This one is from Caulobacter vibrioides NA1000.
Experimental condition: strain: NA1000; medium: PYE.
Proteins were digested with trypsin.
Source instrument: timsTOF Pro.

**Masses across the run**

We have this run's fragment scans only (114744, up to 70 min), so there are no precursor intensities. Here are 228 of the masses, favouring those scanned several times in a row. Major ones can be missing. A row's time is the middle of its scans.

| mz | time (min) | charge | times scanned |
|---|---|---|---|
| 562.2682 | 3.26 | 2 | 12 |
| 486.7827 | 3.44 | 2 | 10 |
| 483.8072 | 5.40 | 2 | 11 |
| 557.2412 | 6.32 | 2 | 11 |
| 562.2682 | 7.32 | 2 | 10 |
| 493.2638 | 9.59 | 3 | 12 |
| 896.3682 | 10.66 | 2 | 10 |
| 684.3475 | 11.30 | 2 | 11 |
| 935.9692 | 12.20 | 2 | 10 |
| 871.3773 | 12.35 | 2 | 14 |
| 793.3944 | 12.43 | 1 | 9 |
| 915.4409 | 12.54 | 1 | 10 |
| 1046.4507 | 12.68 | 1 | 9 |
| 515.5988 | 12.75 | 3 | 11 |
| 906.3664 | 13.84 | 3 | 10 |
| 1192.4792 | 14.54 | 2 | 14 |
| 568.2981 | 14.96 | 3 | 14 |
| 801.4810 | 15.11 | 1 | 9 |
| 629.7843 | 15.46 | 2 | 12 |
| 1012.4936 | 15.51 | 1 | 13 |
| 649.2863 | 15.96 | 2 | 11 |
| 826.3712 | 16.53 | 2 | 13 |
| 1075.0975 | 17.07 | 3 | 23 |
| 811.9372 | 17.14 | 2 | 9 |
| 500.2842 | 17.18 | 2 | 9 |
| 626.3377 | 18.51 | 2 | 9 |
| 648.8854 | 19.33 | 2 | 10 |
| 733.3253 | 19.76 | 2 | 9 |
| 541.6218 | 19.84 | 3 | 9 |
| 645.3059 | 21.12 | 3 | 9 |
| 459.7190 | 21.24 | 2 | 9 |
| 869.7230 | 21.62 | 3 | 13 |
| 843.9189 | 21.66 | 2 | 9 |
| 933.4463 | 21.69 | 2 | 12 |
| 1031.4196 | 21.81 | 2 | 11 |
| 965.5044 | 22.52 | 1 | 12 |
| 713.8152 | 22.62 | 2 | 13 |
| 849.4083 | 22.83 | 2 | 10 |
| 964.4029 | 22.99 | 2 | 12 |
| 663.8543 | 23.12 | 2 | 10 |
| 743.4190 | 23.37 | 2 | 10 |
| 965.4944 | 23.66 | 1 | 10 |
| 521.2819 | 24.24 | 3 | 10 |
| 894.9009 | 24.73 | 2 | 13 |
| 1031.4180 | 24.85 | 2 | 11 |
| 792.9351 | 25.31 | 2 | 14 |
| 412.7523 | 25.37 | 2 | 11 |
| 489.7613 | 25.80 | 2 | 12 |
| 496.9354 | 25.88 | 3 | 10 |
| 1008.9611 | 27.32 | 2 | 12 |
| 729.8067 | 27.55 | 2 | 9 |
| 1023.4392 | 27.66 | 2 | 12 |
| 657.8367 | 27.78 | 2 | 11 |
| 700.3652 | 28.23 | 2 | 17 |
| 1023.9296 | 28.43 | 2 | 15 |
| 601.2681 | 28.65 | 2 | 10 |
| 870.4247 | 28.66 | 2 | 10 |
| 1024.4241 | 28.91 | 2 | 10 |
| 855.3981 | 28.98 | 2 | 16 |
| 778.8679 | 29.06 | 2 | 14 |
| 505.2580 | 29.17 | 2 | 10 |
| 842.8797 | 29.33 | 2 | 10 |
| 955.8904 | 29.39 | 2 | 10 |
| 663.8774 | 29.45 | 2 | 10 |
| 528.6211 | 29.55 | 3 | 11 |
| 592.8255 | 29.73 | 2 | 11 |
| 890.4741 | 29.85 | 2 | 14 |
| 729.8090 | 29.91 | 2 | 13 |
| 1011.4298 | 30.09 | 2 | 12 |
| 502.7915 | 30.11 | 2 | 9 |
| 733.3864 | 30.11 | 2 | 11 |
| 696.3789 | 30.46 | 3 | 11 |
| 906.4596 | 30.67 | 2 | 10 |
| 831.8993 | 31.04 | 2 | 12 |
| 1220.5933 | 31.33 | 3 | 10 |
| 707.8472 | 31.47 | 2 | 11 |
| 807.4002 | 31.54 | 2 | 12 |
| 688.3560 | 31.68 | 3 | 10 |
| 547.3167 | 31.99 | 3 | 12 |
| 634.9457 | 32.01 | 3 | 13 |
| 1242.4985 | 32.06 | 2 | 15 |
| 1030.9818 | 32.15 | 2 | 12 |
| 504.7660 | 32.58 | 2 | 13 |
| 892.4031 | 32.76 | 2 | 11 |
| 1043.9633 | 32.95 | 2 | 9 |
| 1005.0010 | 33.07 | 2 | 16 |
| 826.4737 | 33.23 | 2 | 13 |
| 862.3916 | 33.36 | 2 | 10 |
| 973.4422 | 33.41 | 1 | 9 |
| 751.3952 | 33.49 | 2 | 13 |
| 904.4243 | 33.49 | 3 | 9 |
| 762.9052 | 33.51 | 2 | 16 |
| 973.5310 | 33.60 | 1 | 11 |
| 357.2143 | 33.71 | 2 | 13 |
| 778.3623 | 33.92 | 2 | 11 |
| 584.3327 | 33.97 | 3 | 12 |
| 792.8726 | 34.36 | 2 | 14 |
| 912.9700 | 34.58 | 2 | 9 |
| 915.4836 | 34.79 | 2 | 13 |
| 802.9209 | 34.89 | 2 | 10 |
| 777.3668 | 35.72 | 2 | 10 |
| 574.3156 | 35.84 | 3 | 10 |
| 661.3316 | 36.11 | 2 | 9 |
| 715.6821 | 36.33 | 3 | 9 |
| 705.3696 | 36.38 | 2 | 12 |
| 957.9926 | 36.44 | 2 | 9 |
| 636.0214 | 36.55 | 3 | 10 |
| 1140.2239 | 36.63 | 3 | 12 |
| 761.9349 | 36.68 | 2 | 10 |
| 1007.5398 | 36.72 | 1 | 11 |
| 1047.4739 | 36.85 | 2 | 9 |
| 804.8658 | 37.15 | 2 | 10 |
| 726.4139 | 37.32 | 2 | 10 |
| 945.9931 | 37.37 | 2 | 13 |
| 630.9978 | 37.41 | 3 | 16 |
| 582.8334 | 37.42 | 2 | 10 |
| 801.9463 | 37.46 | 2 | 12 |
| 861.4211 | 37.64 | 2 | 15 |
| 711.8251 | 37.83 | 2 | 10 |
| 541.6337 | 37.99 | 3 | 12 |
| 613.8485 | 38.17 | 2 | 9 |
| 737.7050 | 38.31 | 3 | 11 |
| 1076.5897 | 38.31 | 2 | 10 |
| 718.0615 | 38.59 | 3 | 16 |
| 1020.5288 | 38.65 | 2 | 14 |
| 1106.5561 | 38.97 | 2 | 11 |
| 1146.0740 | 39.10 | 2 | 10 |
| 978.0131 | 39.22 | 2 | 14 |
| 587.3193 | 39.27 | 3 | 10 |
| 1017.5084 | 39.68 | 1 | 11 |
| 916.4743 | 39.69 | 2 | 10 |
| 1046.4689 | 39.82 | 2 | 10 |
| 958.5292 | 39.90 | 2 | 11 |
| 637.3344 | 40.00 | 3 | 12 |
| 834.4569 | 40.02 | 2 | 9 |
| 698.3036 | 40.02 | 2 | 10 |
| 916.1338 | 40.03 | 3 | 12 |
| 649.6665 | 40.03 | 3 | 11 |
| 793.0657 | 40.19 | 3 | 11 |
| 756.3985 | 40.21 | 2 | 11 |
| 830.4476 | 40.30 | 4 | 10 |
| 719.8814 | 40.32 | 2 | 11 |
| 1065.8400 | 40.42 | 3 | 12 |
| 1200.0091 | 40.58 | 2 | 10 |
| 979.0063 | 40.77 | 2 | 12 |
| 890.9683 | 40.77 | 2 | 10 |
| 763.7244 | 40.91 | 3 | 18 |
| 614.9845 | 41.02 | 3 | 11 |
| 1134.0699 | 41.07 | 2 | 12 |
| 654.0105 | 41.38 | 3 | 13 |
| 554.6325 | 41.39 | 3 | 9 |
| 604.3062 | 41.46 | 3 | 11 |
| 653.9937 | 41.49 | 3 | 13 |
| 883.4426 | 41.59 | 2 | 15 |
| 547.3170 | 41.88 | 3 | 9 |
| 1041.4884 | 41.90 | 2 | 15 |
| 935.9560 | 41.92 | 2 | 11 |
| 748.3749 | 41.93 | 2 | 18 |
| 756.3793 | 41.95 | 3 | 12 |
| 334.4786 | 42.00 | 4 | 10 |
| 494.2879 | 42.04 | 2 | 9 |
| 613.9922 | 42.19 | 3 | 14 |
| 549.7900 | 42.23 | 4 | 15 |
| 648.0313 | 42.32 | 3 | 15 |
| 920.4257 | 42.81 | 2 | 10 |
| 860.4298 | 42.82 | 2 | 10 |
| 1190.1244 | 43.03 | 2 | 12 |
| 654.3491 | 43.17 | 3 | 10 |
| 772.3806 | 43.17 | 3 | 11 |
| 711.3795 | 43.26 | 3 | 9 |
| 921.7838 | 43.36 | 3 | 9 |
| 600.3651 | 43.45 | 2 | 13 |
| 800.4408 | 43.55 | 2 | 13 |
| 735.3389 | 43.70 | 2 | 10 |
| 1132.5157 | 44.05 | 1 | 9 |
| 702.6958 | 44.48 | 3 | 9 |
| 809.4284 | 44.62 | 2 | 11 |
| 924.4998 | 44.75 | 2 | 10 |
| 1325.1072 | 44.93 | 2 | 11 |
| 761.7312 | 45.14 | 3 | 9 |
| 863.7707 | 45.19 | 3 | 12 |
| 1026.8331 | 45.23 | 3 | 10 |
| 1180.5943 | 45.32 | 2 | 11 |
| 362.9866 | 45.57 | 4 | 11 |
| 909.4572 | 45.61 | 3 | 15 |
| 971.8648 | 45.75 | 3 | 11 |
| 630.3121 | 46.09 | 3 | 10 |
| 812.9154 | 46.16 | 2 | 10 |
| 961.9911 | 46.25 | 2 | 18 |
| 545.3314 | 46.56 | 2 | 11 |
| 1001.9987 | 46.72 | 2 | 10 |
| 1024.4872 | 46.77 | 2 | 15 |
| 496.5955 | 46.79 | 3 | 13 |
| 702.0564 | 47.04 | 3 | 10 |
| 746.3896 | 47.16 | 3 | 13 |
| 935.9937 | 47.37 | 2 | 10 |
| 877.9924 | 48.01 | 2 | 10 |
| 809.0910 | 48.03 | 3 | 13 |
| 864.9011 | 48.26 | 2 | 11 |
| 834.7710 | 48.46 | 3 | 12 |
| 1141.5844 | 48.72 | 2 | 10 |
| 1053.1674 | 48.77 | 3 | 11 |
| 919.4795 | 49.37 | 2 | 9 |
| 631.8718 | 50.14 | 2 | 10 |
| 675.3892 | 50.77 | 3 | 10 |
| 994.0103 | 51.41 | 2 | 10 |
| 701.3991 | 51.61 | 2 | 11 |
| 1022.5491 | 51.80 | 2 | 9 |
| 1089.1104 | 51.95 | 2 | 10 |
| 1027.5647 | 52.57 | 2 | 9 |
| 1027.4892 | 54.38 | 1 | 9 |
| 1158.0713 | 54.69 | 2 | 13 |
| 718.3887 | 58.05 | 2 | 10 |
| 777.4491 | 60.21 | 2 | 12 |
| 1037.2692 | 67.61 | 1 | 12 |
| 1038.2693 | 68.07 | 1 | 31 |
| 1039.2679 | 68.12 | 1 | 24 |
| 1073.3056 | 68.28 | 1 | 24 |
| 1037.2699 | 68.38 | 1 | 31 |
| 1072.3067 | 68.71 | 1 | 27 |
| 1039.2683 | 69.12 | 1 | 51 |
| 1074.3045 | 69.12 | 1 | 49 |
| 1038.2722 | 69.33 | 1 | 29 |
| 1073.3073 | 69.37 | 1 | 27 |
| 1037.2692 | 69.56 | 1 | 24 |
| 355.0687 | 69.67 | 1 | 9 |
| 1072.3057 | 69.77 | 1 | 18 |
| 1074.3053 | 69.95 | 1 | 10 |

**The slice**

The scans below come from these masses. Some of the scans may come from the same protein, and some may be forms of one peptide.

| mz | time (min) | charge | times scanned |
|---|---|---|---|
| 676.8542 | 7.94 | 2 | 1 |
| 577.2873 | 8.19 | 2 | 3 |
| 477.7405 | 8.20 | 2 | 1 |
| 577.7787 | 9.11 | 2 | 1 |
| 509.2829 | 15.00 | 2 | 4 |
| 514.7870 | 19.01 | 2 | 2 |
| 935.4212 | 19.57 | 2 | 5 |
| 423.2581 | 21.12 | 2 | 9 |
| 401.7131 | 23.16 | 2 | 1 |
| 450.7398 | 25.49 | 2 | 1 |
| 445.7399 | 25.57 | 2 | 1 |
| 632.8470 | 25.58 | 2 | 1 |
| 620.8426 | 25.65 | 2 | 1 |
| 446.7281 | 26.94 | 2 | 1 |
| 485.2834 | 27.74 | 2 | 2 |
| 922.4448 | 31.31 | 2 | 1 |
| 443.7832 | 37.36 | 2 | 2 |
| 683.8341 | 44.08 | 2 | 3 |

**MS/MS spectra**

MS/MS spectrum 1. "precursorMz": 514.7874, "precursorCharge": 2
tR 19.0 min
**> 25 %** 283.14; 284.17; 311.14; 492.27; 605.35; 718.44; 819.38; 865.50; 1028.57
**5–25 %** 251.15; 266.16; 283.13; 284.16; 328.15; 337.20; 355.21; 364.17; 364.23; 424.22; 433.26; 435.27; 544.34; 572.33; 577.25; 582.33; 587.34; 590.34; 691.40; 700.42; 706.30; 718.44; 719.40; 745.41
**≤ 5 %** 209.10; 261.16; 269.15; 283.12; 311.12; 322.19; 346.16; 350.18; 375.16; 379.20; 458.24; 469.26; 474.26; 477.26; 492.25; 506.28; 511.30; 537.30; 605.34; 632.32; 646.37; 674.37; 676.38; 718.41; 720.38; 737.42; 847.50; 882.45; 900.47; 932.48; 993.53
Assigned peaks: y2 at 284.17 | y3 at 355.21 | y4 at 492.27 | y5 at 605.35 | y6 at 718.44 | y7 at 865.50 | y7++ at 433.26 | b2 at 311.14 | b3 at 424.22 | b4 at 537.30 | b5 at 674.37 | b6 at 745.41 | b7 at 882.45 | y2-H2O at 266.16 | y3-H2O at 337.20 | y4-H2O at 474.26 | a2 at 283.14 | a5 at 646.37 | precursor-NH3++ at 506.28 | precursor at 1028.57 | HA internal at 209.10 | IH internal at 251.15 | FI internal at 261.16 | IHA internal at 322.19 | HAH internal at 346.16 | IIH internal at 364.23 | IIHA internal at 435.27 | FIIH internal at 511.30
Top candidate: YFIIHAHK
Assignment confidence: 99%
Source protein: Inositol monophosphatase (CCNA_00309, A0A0H3C6H7)

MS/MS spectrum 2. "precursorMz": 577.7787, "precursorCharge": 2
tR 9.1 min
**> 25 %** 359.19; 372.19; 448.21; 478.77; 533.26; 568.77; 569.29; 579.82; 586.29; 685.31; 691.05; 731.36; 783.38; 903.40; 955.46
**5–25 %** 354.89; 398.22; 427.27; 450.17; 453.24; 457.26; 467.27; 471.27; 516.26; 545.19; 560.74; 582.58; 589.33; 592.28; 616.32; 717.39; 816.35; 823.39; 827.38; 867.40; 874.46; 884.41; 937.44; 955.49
Assigned peaks: y7 at 783.38 | y8 at 884.41 | y9 at 955.46 | b4 at 372.19 | b5 at 471.27 | b6 at 586.29 | y8-NH3 at 867.40 | y9-H2O at 937.44 | y10-H2O++ at 533.26 | b5-H2O at 453.24 | precursor-H2O++ at 568.77
Top candidate: AQATVDN(deam)AHAR
Assignment confidence: 60%
Competing matches: AQATVDNAHAR(cit) (30%)
The site of the modification is ambiguous.
Source protein: Inositol monophosphatase (CCNA_00309, A0A0H3C6H7)

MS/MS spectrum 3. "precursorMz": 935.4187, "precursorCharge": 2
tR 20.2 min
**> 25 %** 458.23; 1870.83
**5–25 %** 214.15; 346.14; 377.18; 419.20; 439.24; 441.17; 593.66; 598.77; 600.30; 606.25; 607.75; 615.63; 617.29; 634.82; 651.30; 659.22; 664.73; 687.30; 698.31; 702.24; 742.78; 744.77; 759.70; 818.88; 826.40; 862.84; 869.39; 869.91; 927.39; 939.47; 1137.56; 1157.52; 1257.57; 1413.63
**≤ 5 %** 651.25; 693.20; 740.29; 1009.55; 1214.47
Assigned peaks: -
Top candidate: unknown

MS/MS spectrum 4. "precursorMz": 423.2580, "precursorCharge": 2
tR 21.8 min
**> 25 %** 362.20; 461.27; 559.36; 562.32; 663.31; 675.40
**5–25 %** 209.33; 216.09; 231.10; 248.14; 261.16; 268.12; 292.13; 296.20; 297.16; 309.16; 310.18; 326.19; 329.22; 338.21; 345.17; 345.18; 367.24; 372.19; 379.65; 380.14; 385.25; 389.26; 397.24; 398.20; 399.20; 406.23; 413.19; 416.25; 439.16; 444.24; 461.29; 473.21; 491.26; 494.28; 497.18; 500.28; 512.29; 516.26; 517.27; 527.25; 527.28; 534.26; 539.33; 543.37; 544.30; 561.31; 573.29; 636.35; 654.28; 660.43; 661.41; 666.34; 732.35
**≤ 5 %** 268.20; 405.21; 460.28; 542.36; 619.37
Assigned peaks: y2 at 261.16 | y3 at 362.20 | y4 at 461.27 | y5 at 562.32 | y6 at 675.40 | y6++ at 338.21 | b4 at 385.25 | y3-NH3 at 345.18 | y4-NH3 at 444.24 | b4-H2O at 367.24
Top candidate: GIITVTNK
Assignment confidence: 99%
Source protein: Heme chaperone-apocytochrome heme-lyase (CCNA_02848, A0A0H3CBM0)

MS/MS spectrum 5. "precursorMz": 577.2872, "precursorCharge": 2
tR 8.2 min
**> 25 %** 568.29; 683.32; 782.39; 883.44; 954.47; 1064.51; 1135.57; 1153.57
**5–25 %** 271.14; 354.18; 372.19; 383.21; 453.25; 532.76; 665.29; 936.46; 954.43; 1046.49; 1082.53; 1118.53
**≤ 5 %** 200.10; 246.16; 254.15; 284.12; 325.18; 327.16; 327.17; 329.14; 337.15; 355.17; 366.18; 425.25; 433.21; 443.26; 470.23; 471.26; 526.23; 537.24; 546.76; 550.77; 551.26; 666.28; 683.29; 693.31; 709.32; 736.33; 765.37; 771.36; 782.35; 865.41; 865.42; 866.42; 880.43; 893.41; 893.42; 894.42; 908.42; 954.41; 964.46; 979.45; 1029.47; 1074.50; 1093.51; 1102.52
Assigned peaks: y2 at 246.16 | y3 at 383.21 | y5 at 568.29 | y6 at 683.32 | y7 at 782.39 | y8 at 883.44 | y9 at 954.47 | y10 at 1082.53 | b2 at 200.10 | b3 at 271.14 | b4 at 372.19 | b5 at 471.26 | b8 at 771.36 | b9 at 908.42 | b10 at 979.45 | y3-NH3 at 366.18 | y5-NH3 at 551.26 | y8-NH3 at 866.42 | y9-H2O at 936.46 | y10-H2O at 1064.51 | y10-H2O++ at 532.76 | b4-H2O at 354.18 | b5-H2O at 453.25 | b7-NH3 at 683.29 | a5 at 443.26 | a9 at 880.43 | precursor at 1153.57 | VDN internal at 329.14
Top candidate: AQATVDNAHAR
Assignment confidence: 99%
Source protein: Inositol monophosphatase (CCNA_00309, A0A0H3C6H7)

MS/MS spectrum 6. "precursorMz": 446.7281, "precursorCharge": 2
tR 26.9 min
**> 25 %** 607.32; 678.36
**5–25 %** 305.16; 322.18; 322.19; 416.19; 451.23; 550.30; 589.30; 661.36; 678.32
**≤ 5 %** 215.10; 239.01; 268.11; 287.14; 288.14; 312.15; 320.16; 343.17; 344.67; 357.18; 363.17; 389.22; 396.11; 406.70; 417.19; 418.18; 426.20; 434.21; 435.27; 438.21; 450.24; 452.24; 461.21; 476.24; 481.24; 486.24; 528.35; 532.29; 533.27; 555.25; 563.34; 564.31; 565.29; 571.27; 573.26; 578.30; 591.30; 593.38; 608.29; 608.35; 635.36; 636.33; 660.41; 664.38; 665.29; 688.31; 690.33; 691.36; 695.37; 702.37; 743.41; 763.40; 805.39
Assigned peaks: y2 at 322.19 | y3 at 451.23 | y4 at 550.30 | y5 at 607.32 | y6 at 678.36 | y7++ at 389.22 | b2 at 215.10 | b4 at 343.17 | b6 at 571.27 | y2-NH3 at 305.16 | y3-NH3 at 434.21 | y4-H2O at 532.29 | y4-NH3 at 533.27 | y5-H2O at 589.30 | precursor-NH3++ at 438.21 | AGVE internal at 357.18
Top candidate: DVAGVEFR
Assignment confidence: 99%
Source protein: Inositol monophosphatase (CCNA_00309, A0A0H3C6H7)

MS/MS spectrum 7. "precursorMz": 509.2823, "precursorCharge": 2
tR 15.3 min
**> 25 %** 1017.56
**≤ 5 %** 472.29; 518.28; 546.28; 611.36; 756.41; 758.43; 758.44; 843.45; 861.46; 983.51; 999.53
Assigned peaks: y4 at 472.29 | b5 at 546.28 | b7 at 756.41 | b8 at 843.45 | y5-NH3 at 611.36 | y6-NH3 at 758.43 | a5 at 518.28 | precursor at 1017.56
Top candidate: GGQFRPISR
Assignment confidence: 90%
Source protein: Heme chaperone-apocytochrome heme-lyase (CCNA_02848, A0A0H3CBM0)

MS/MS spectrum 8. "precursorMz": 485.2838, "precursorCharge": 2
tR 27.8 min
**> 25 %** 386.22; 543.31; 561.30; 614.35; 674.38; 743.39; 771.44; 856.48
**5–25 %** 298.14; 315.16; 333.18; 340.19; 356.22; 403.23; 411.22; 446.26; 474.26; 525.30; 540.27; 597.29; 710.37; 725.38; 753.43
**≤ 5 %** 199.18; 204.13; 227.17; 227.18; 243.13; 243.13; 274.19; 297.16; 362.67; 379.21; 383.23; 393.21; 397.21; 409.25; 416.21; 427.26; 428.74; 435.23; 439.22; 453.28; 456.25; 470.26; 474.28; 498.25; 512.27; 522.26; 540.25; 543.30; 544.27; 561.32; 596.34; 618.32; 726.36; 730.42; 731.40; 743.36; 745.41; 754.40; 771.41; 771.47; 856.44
Assigned peaks: y2 at 204.13 | y3 at 333.18 | y4 at 446.26 | y5 at 543.31 | y6 at 614.35 | y7 at 743.39 | y8 at 856.48 | y8++ at 428.74 | b2 at 227.18 | b3 at 356.22 | y3-H2O at 315.16 | y5-H2O at 525.30 | y6-H2O at 596.34 | y7-H2O at 725.38 | y7-NH3 at 726.36 | b4-H2O at 409.25 | a2 at 199.18 | LE internal at 243.13 | EAP internal at 298.14 | PIE internal at 340.19 | PIEG internal at 397.21 | LEAP internal at 411.22
Top candidate: LLEAPIEGK
Assignment confidence: 99%
Source protein: Heme chaperone-apocytochrome heme-lyase (CCNA_02848, A0A0H3CBM0)
Looks chimeric with: SIPLSAEVR [z=2] - y2 at 274.19 | y3 at 403.23 | y4 at 474.26 | y5 at 561.30 | y6 at 674.38 | y7 at 771.44

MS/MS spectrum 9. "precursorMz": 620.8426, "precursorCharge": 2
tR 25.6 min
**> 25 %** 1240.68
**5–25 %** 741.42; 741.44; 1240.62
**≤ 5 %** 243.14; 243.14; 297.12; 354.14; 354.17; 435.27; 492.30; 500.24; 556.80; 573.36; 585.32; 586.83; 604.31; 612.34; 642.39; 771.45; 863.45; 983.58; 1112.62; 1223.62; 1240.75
Assigned peaks: y4 at 573.36 | y6 at 741.44 | y7++ at 435.27 | y9 at 983.58 | y9++ at 492.30 | y10 at 1112.62 | y11++ at 585.32 | b6 at 500.24 | b4-H2O at 297.12 | b5-H2O at 354.14 | precursor-NH3++ at 612.34 | precursor at 1240.68 | GGK internal at 243.14
Top candidate: AGEGGKPAWLVR
Assignment confidence: 99%
Source protein: Heme chaperone-apocytochrome heme-lyase (CCNA_02848, A0A0H3CBM0)

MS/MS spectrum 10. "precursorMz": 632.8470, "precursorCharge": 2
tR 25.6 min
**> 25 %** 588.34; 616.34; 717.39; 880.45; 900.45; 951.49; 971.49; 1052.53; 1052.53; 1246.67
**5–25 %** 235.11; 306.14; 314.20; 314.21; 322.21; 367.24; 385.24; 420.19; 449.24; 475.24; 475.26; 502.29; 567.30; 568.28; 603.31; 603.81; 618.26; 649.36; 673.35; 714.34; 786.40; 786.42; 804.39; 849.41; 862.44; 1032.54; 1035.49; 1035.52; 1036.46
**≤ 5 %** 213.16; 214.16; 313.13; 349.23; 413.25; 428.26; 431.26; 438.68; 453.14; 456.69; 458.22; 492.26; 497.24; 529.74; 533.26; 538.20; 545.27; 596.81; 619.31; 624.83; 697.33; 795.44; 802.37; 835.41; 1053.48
Assigned peaks: -
Top candidate: none found

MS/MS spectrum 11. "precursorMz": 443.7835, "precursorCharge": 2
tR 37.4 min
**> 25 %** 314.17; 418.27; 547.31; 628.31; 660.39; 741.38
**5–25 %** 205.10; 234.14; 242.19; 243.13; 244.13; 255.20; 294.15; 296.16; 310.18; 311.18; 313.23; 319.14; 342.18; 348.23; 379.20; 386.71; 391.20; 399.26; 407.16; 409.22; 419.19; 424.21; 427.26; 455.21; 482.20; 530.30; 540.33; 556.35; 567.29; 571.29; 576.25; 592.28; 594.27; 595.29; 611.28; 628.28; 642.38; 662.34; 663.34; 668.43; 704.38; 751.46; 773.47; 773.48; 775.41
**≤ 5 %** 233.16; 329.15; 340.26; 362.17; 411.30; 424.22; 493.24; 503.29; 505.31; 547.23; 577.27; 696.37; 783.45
Assigned peaks: y2 at 234.14 | y4 at 418.27 | y5 at 547.31 | y6 at 660.39 | y7 at 773.47 | b3 at 340.26 | b5 at 540.33 | y6-H2O at 642.38 | ALK internal at 313.23 | LLEA internal at 427.26
Top candidate: LLLEALKS
Assignment confidence: 99%
Source protein: Competence damage-inducible protein cinA (CCNA_02184, A0A0H3C9R4)

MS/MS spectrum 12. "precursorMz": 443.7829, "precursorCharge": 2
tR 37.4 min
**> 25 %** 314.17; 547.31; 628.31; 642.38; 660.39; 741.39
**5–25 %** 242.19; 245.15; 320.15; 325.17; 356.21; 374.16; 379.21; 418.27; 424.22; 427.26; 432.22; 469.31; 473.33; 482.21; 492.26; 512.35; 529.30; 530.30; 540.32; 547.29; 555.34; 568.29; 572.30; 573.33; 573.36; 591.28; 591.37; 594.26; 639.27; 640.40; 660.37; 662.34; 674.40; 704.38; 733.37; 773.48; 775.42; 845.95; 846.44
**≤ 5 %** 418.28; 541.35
Same precursor as scan 11 and at about the same time. The peaks in common include scan 11's y4, y5, y6 and y7.
Assigned peaks: y4 at 418.27 | y5 at 547.31 | y6 at 660.39 | y7 at 773.48 | y5-H2O at 529.30 | y6-H2O at 642.38 | LEA internal at 314.17 | LLEA internal at 427.26
Top candidate: LLLEALKS
Assignment confidence: 99%
Source protein: Competence damage-inducible protein cinA (CCNA_02184, A0A0H3C9R4)

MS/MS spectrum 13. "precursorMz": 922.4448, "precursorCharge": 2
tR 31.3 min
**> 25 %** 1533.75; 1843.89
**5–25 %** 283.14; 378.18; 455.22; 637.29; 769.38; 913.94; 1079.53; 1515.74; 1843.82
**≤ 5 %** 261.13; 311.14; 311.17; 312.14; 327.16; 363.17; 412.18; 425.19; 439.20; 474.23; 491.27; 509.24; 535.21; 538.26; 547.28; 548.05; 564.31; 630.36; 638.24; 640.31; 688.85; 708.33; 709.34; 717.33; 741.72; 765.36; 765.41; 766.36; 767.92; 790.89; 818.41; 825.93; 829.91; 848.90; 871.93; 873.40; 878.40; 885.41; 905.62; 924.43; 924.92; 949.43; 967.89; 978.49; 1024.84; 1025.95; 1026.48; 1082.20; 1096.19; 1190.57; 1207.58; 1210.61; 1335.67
Assigned peaks: y3 at 378.18 | y4 at 491.27 | y9 at 978.49 | y10 at 1079.53 | y11 at 1207.58 | y13 at 1335.67 | y15 at 1533.75 | y16++ at 848.90 | b2 at 311.14 | b4 at 509.24 | b6 at 637.29 | b7 at 765.36 | y4-NH3 at 474.23 | y11-NH3 at 1190.57 | y15-H2O at 1515.74 | b9-H2O at 949.43 | a2 at 283.14 | precursor-NH3++ at 913.94 | precursor at 1843.89 | PTGAQ internal at 455.22
Top candidate: FYPTGAQTTSEVAIC(cam)AK
Assignment confidence: 99%
Source protein: Heme chaperone-apocytochrome heme-lyase (CCNA_02848, A0A0H3CBM0)

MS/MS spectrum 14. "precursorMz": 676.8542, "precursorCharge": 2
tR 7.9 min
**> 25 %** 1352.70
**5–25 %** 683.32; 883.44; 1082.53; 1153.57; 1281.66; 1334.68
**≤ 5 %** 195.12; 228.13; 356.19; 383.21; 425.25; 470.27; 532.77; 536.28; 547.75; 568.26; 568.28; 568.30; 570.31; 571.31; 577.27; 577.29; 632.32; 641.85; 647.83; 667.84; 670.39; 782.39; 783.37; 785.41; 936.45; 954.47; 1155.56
Compared with scan 5, this peptide measures about 199.13 Da heavier. The peaks in common include that scan's y3, y5, y6, y7, y8, y9 and y10. Shifted by that mass: that scan's b3 to 470.27 (b5 here), b4 to 571.31 (b6 here), b5 to 670.39 (b7 here).
Assigned peaks: y3 at 383.21 | y5 at 568.30 | y6 at 683.32 | y7 at 782.39 | y8 at 883.44 | y9 at 954.47 | y10 at 1082.53 | y11 at 1153.57 | y11++ at 577.29 | y12 at 1281.66 | b5 at 470.27 | b6 at 571.31 | b7 at 670.39 | b8 at 785.41 | y9-H2O at 936.45 | y11-H2O++ at 568.28 | y12-H2O++ at 632.32 | precursor-H2O++ at 667.84 | precursor at 1352.70
Top candidate: AKAQATVDNAHAR
Assignment confidence: 99%
Source protein: Inositol monophosphatase (CCNA_00309, A0A0H3C6H7)

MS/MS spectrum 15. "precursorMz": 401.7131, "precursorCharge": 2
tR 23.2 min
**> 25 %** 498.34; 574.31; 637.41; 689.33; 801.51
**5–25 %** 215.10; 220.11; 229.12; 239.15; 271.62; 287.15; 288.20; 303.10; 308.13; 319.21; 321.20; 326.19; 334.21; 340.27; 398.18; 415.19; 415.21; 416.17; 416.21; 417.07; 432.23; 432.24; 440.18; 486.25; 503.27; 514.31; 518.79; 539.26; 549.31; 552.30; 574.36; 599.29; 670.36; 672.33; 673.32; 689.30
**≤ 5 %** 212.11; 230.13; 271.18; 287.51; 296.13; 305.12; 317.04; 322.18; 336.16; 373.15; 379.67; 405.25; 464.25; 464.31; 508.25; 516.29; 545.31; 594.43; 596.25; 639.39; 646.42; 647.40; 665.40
Assigned peaks: y3 at 432.24 | y4 at 503.27 | y5 at 574.31 | y6 at 689.33 | b2 at 229.12 | y3-NH3 at 415.21 | y4-NH3 at 486.25 | y6-H2O++ at 336.16 | b5-H2O at 539.26
Top candidate: IDAAWAR
Assignment confidence: 95%
Source protein: Heme chaperone-apocytochrome heme-lyase (CCNA_02848, A0A0H3CBM0)

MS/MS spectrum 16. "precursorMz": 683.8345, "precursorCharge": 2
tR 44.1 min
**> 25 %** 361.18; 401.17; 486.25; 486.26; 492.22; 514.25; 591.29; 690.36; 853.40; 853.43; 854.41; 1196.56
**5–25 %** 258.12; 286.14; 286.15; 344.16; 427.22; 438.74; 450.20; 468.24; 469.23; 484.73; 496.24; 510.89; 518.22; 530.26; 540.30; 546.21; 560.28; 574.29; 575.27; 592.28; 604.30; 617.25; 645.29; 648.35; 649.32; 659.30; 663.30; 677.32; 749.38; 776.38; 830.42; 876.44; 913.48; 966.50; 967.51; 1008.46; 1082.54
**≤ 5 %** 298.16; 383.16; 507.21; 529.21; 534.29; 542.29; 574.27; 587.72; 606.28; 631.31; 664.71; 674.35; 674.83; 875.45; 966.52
Assigned peaks: y3 at 361.18 | y4 at 492.22 | y5 at 591.29 | y6 at 690.36 | y7 at 853.43 | y7++ at 427.22 | y8 at 966.50 | y10 at 1196.56 | b3 at 286.14 | b4 at 401.17 | b5 at 514.25 | b6 at 677.32 | b7 at 776.38 | b8 at 875.45 | y2-H2O at 286.15 | y3-NH3 at 344.16 | y5-NH3 at 574.27 | b4-H2O at 383.16 | b5-H2O at 496.24 | b6-H2O at 659.30 | a5 at 486.26 | precursor-H2O++ at 674.83 | DDIY internal at 507.21
Top candidate: GLDDIYVVMGER
Assignment confidence: 99%
Source protein: Heme chaperone-apocytochrome heme-lyase (CCNA_02848, A0A0H3CBM0)

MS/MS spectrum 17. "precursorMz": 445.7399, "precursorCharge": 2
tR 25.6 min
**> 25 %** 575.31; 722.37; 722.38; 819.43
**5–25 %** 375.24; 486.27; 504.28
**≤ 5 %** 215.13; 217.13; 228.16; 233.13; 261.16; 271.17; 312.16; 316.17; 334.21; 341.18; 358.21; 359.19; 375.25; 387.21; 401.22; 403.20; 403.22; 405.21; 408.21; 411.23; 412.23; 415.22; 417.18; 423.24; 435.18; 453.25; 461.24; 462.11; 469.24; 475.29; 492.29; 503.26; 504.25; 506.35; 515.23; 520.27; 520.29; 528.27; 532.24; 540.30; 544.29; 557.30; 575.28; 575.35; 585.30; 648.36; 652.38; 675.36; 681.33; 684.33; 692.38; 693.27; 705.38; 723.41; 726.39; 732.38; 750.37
Assigned peaks: y3 at 375.24 | y4 at 504.28 | y5 at 575.31 | y6 at 722.38 | y7 at 819.43 | b3 at 316.17 | y3-NH3 at 358.21 | y4-H2O at 486.27 | y7-H2O++ at 401.22 | PFAES internal at 532.24
Top candidate: APFAESLR
Assignment confidence: 99%
Source protein: Heme chaperone-apocytochrome heme-lyase (CCNA_02848, A0A0H3CBM0)

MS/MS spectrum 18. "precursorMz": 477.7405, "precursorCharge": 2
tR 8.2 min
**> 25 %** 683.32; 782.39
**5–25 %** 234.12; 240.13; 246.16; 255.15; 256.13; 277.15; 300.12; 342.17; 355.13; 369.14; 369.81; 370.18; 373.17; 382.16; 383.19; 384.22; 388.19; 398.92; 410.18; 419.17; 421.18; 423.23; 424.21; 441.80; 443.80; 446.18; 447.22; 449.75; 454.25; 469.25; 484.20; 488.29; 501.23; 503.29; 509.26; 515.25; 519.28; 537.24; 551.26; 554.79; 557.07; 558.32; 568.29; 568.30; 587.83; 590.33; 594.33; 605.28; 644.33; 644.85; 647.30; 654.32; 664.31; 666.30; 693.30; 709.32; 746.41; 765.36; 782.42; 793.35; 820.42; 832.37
Against scan 5, the neutral mass is about 199.09 Da lighter. The peaks in common include scan 5's y2, y5, y6 and y7. Shifted by that mass: that scan's b9 to 709.32 (b7 here).
Assigned peaks: y2 at 246.16 | y4 at 454.25 | y5 at 568.30 | y6 at 683.32 | y6++ at 342.17 | y7 at 782.39 | b5 at 501.23 | b7 at 709.32 | y5-NH3 at 551.26 | y6-NH3 at 666.30 | y7-NH3 at 765.36 | y7-NH3++ at 383.19 | b5-NH3 at 484.20
Top candidate: ATVDNAHAR
Assignment confidence: 99%
Source protein: Inositol monophosphatase (CCNA_00309, A0A0H3C6H7)

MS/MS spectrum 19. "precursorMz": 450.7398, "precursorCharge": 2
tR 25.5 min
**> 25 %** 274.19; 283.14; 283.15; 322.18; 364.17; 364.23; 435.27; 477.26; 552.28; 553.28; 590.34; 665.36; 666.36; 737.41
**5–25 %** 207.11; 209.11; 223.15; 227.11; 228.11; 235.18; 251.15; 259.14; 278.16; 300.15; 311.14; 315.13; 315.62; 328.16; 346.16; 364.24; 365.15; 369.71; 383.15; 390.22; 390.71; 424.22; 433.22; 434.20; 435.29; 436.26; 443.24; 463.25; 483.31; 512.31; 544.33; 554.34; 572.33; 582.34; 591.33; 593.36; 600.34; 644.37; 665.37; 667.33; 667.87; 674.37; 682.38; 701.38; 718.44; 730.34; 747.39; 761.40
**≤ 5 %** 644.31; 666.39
Against scan 1, this peptide measures about 128.10 Da lighter. The peaks in common include that scan's b2, b3 and b5. Shifted by that mass: scan 1's y3 to 227.11 (y2 here), y4 to 364.17 (y3 here), y5 to 477.26 (y4 here), y6 to 590.34 (y5 here), y7 to 737.41 (y6 here).
Assigned peaks: y2 at 227.11 | y3 at 364.17 | y4 at 477.26 | y5 at 590.34 | y6 at 737.41 | b2 at 311.14 | b3 at 424.22 | b5 at 674.37 | a2 at 283.14 | IIHA internal at 435.27
Top candidate: YFIIHAH
Assignment confidence: 95%
Source protein: Inositol monophosphatase (CCNA_00309, A0A0H3C6H7)

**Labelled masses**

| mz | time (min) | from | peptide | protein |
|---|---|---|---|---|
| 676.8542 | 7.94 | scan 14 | AKAQATVDNAHAR | Inositol monophosphatase (A0A0H3C6H7) |
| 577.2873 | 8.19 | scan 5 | AQATVDNAHAR | Inositol monophosphatase (A0A0H3C6H7) |
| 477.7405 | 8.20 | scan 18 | ATVDNAHAR | Inositol monophosphatase (A0A0H3C6H7) |
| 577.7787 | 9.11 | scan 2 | AQATVDN(deam)AHAR (site uncertain) | Inositol monophosphatase (A0A0H3C6H7) |
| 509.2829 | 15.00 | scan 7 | GGQFRPISR | Heme chaperone-apocytochrome heme-lyase (A0A0H3CBM0) |
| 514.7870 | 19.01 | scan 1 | YFIIHAHK | Inositol monophosphatase (A0A0H3C6H7) |
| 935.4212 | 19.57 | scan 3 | unknown | - |
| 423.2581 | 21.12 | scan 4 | GIITVTNK | Heme chaperone-apocytochrome heme-lyase (A0A0H3CBM0) |
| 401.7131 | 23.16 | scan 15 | IDAAWAR | Heme chaperone-apocytochrome heme-lyase (A0A0H3CBM0) |
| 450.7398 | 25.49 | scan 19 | YFIIHAH | Inositol monophosphatase (A0A0H3C6H7) |
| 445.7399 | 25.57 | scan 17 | APFAESLR | Heme chaperone-apocytochrome heme-lyase (A0A0H3CBM0) |
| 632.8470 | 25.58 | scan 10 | unknown | - |
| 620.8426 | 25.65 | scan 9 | AGEGGKPAWLVR | Heme chaperone-apocytochrome heme-lyase (A0A0H3CBM0) |
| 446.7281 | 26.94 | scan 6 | DVAGVEFR | Inositol monophosphatase (A0A0H3C6H7) |
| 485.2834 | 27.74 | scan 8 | LLEAPIEGK | Heme chaperone-apocytochrome heme-lyase (A0A0H3CBM0) |
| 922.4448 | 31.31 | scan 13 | FYPTGAQTTSEVAIC(cam)AK | Heme chaperone-apocytochrome heme-lyase (A0A0H3CBM0) |
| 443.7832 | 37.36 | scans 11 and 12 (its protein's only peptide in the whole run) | LLLEALKS | Competence damage-inducible protein cinA (A0A0H3C9R4) (rests on one peptide) |
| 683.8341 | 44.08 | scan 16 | GLDDIYVVMGER | Heme chaperone-apocytochrome heme-lyase (A0A0H3CBM0) |

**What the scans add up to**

- Scans 1, 2, 5, 6, 14, 18 and 19: 6 peptides of Inositol monophosphatase (CCNA_00309, A0A0H3C6H7). These scans cover residues 20-27 and 50-70 of its 77 residues.
- Scans 4, 7, 8, 9, 13, 15, 16 and 17: 8 peptides of Heme chaperone-apocytochrome heme-lyase (CCNA_02848, A0A0H3CBM0). These scans cover residues 150-158, 199-205, 339-347, 477-484, 555-562, 576-604 and 606-617 of its 660 residues.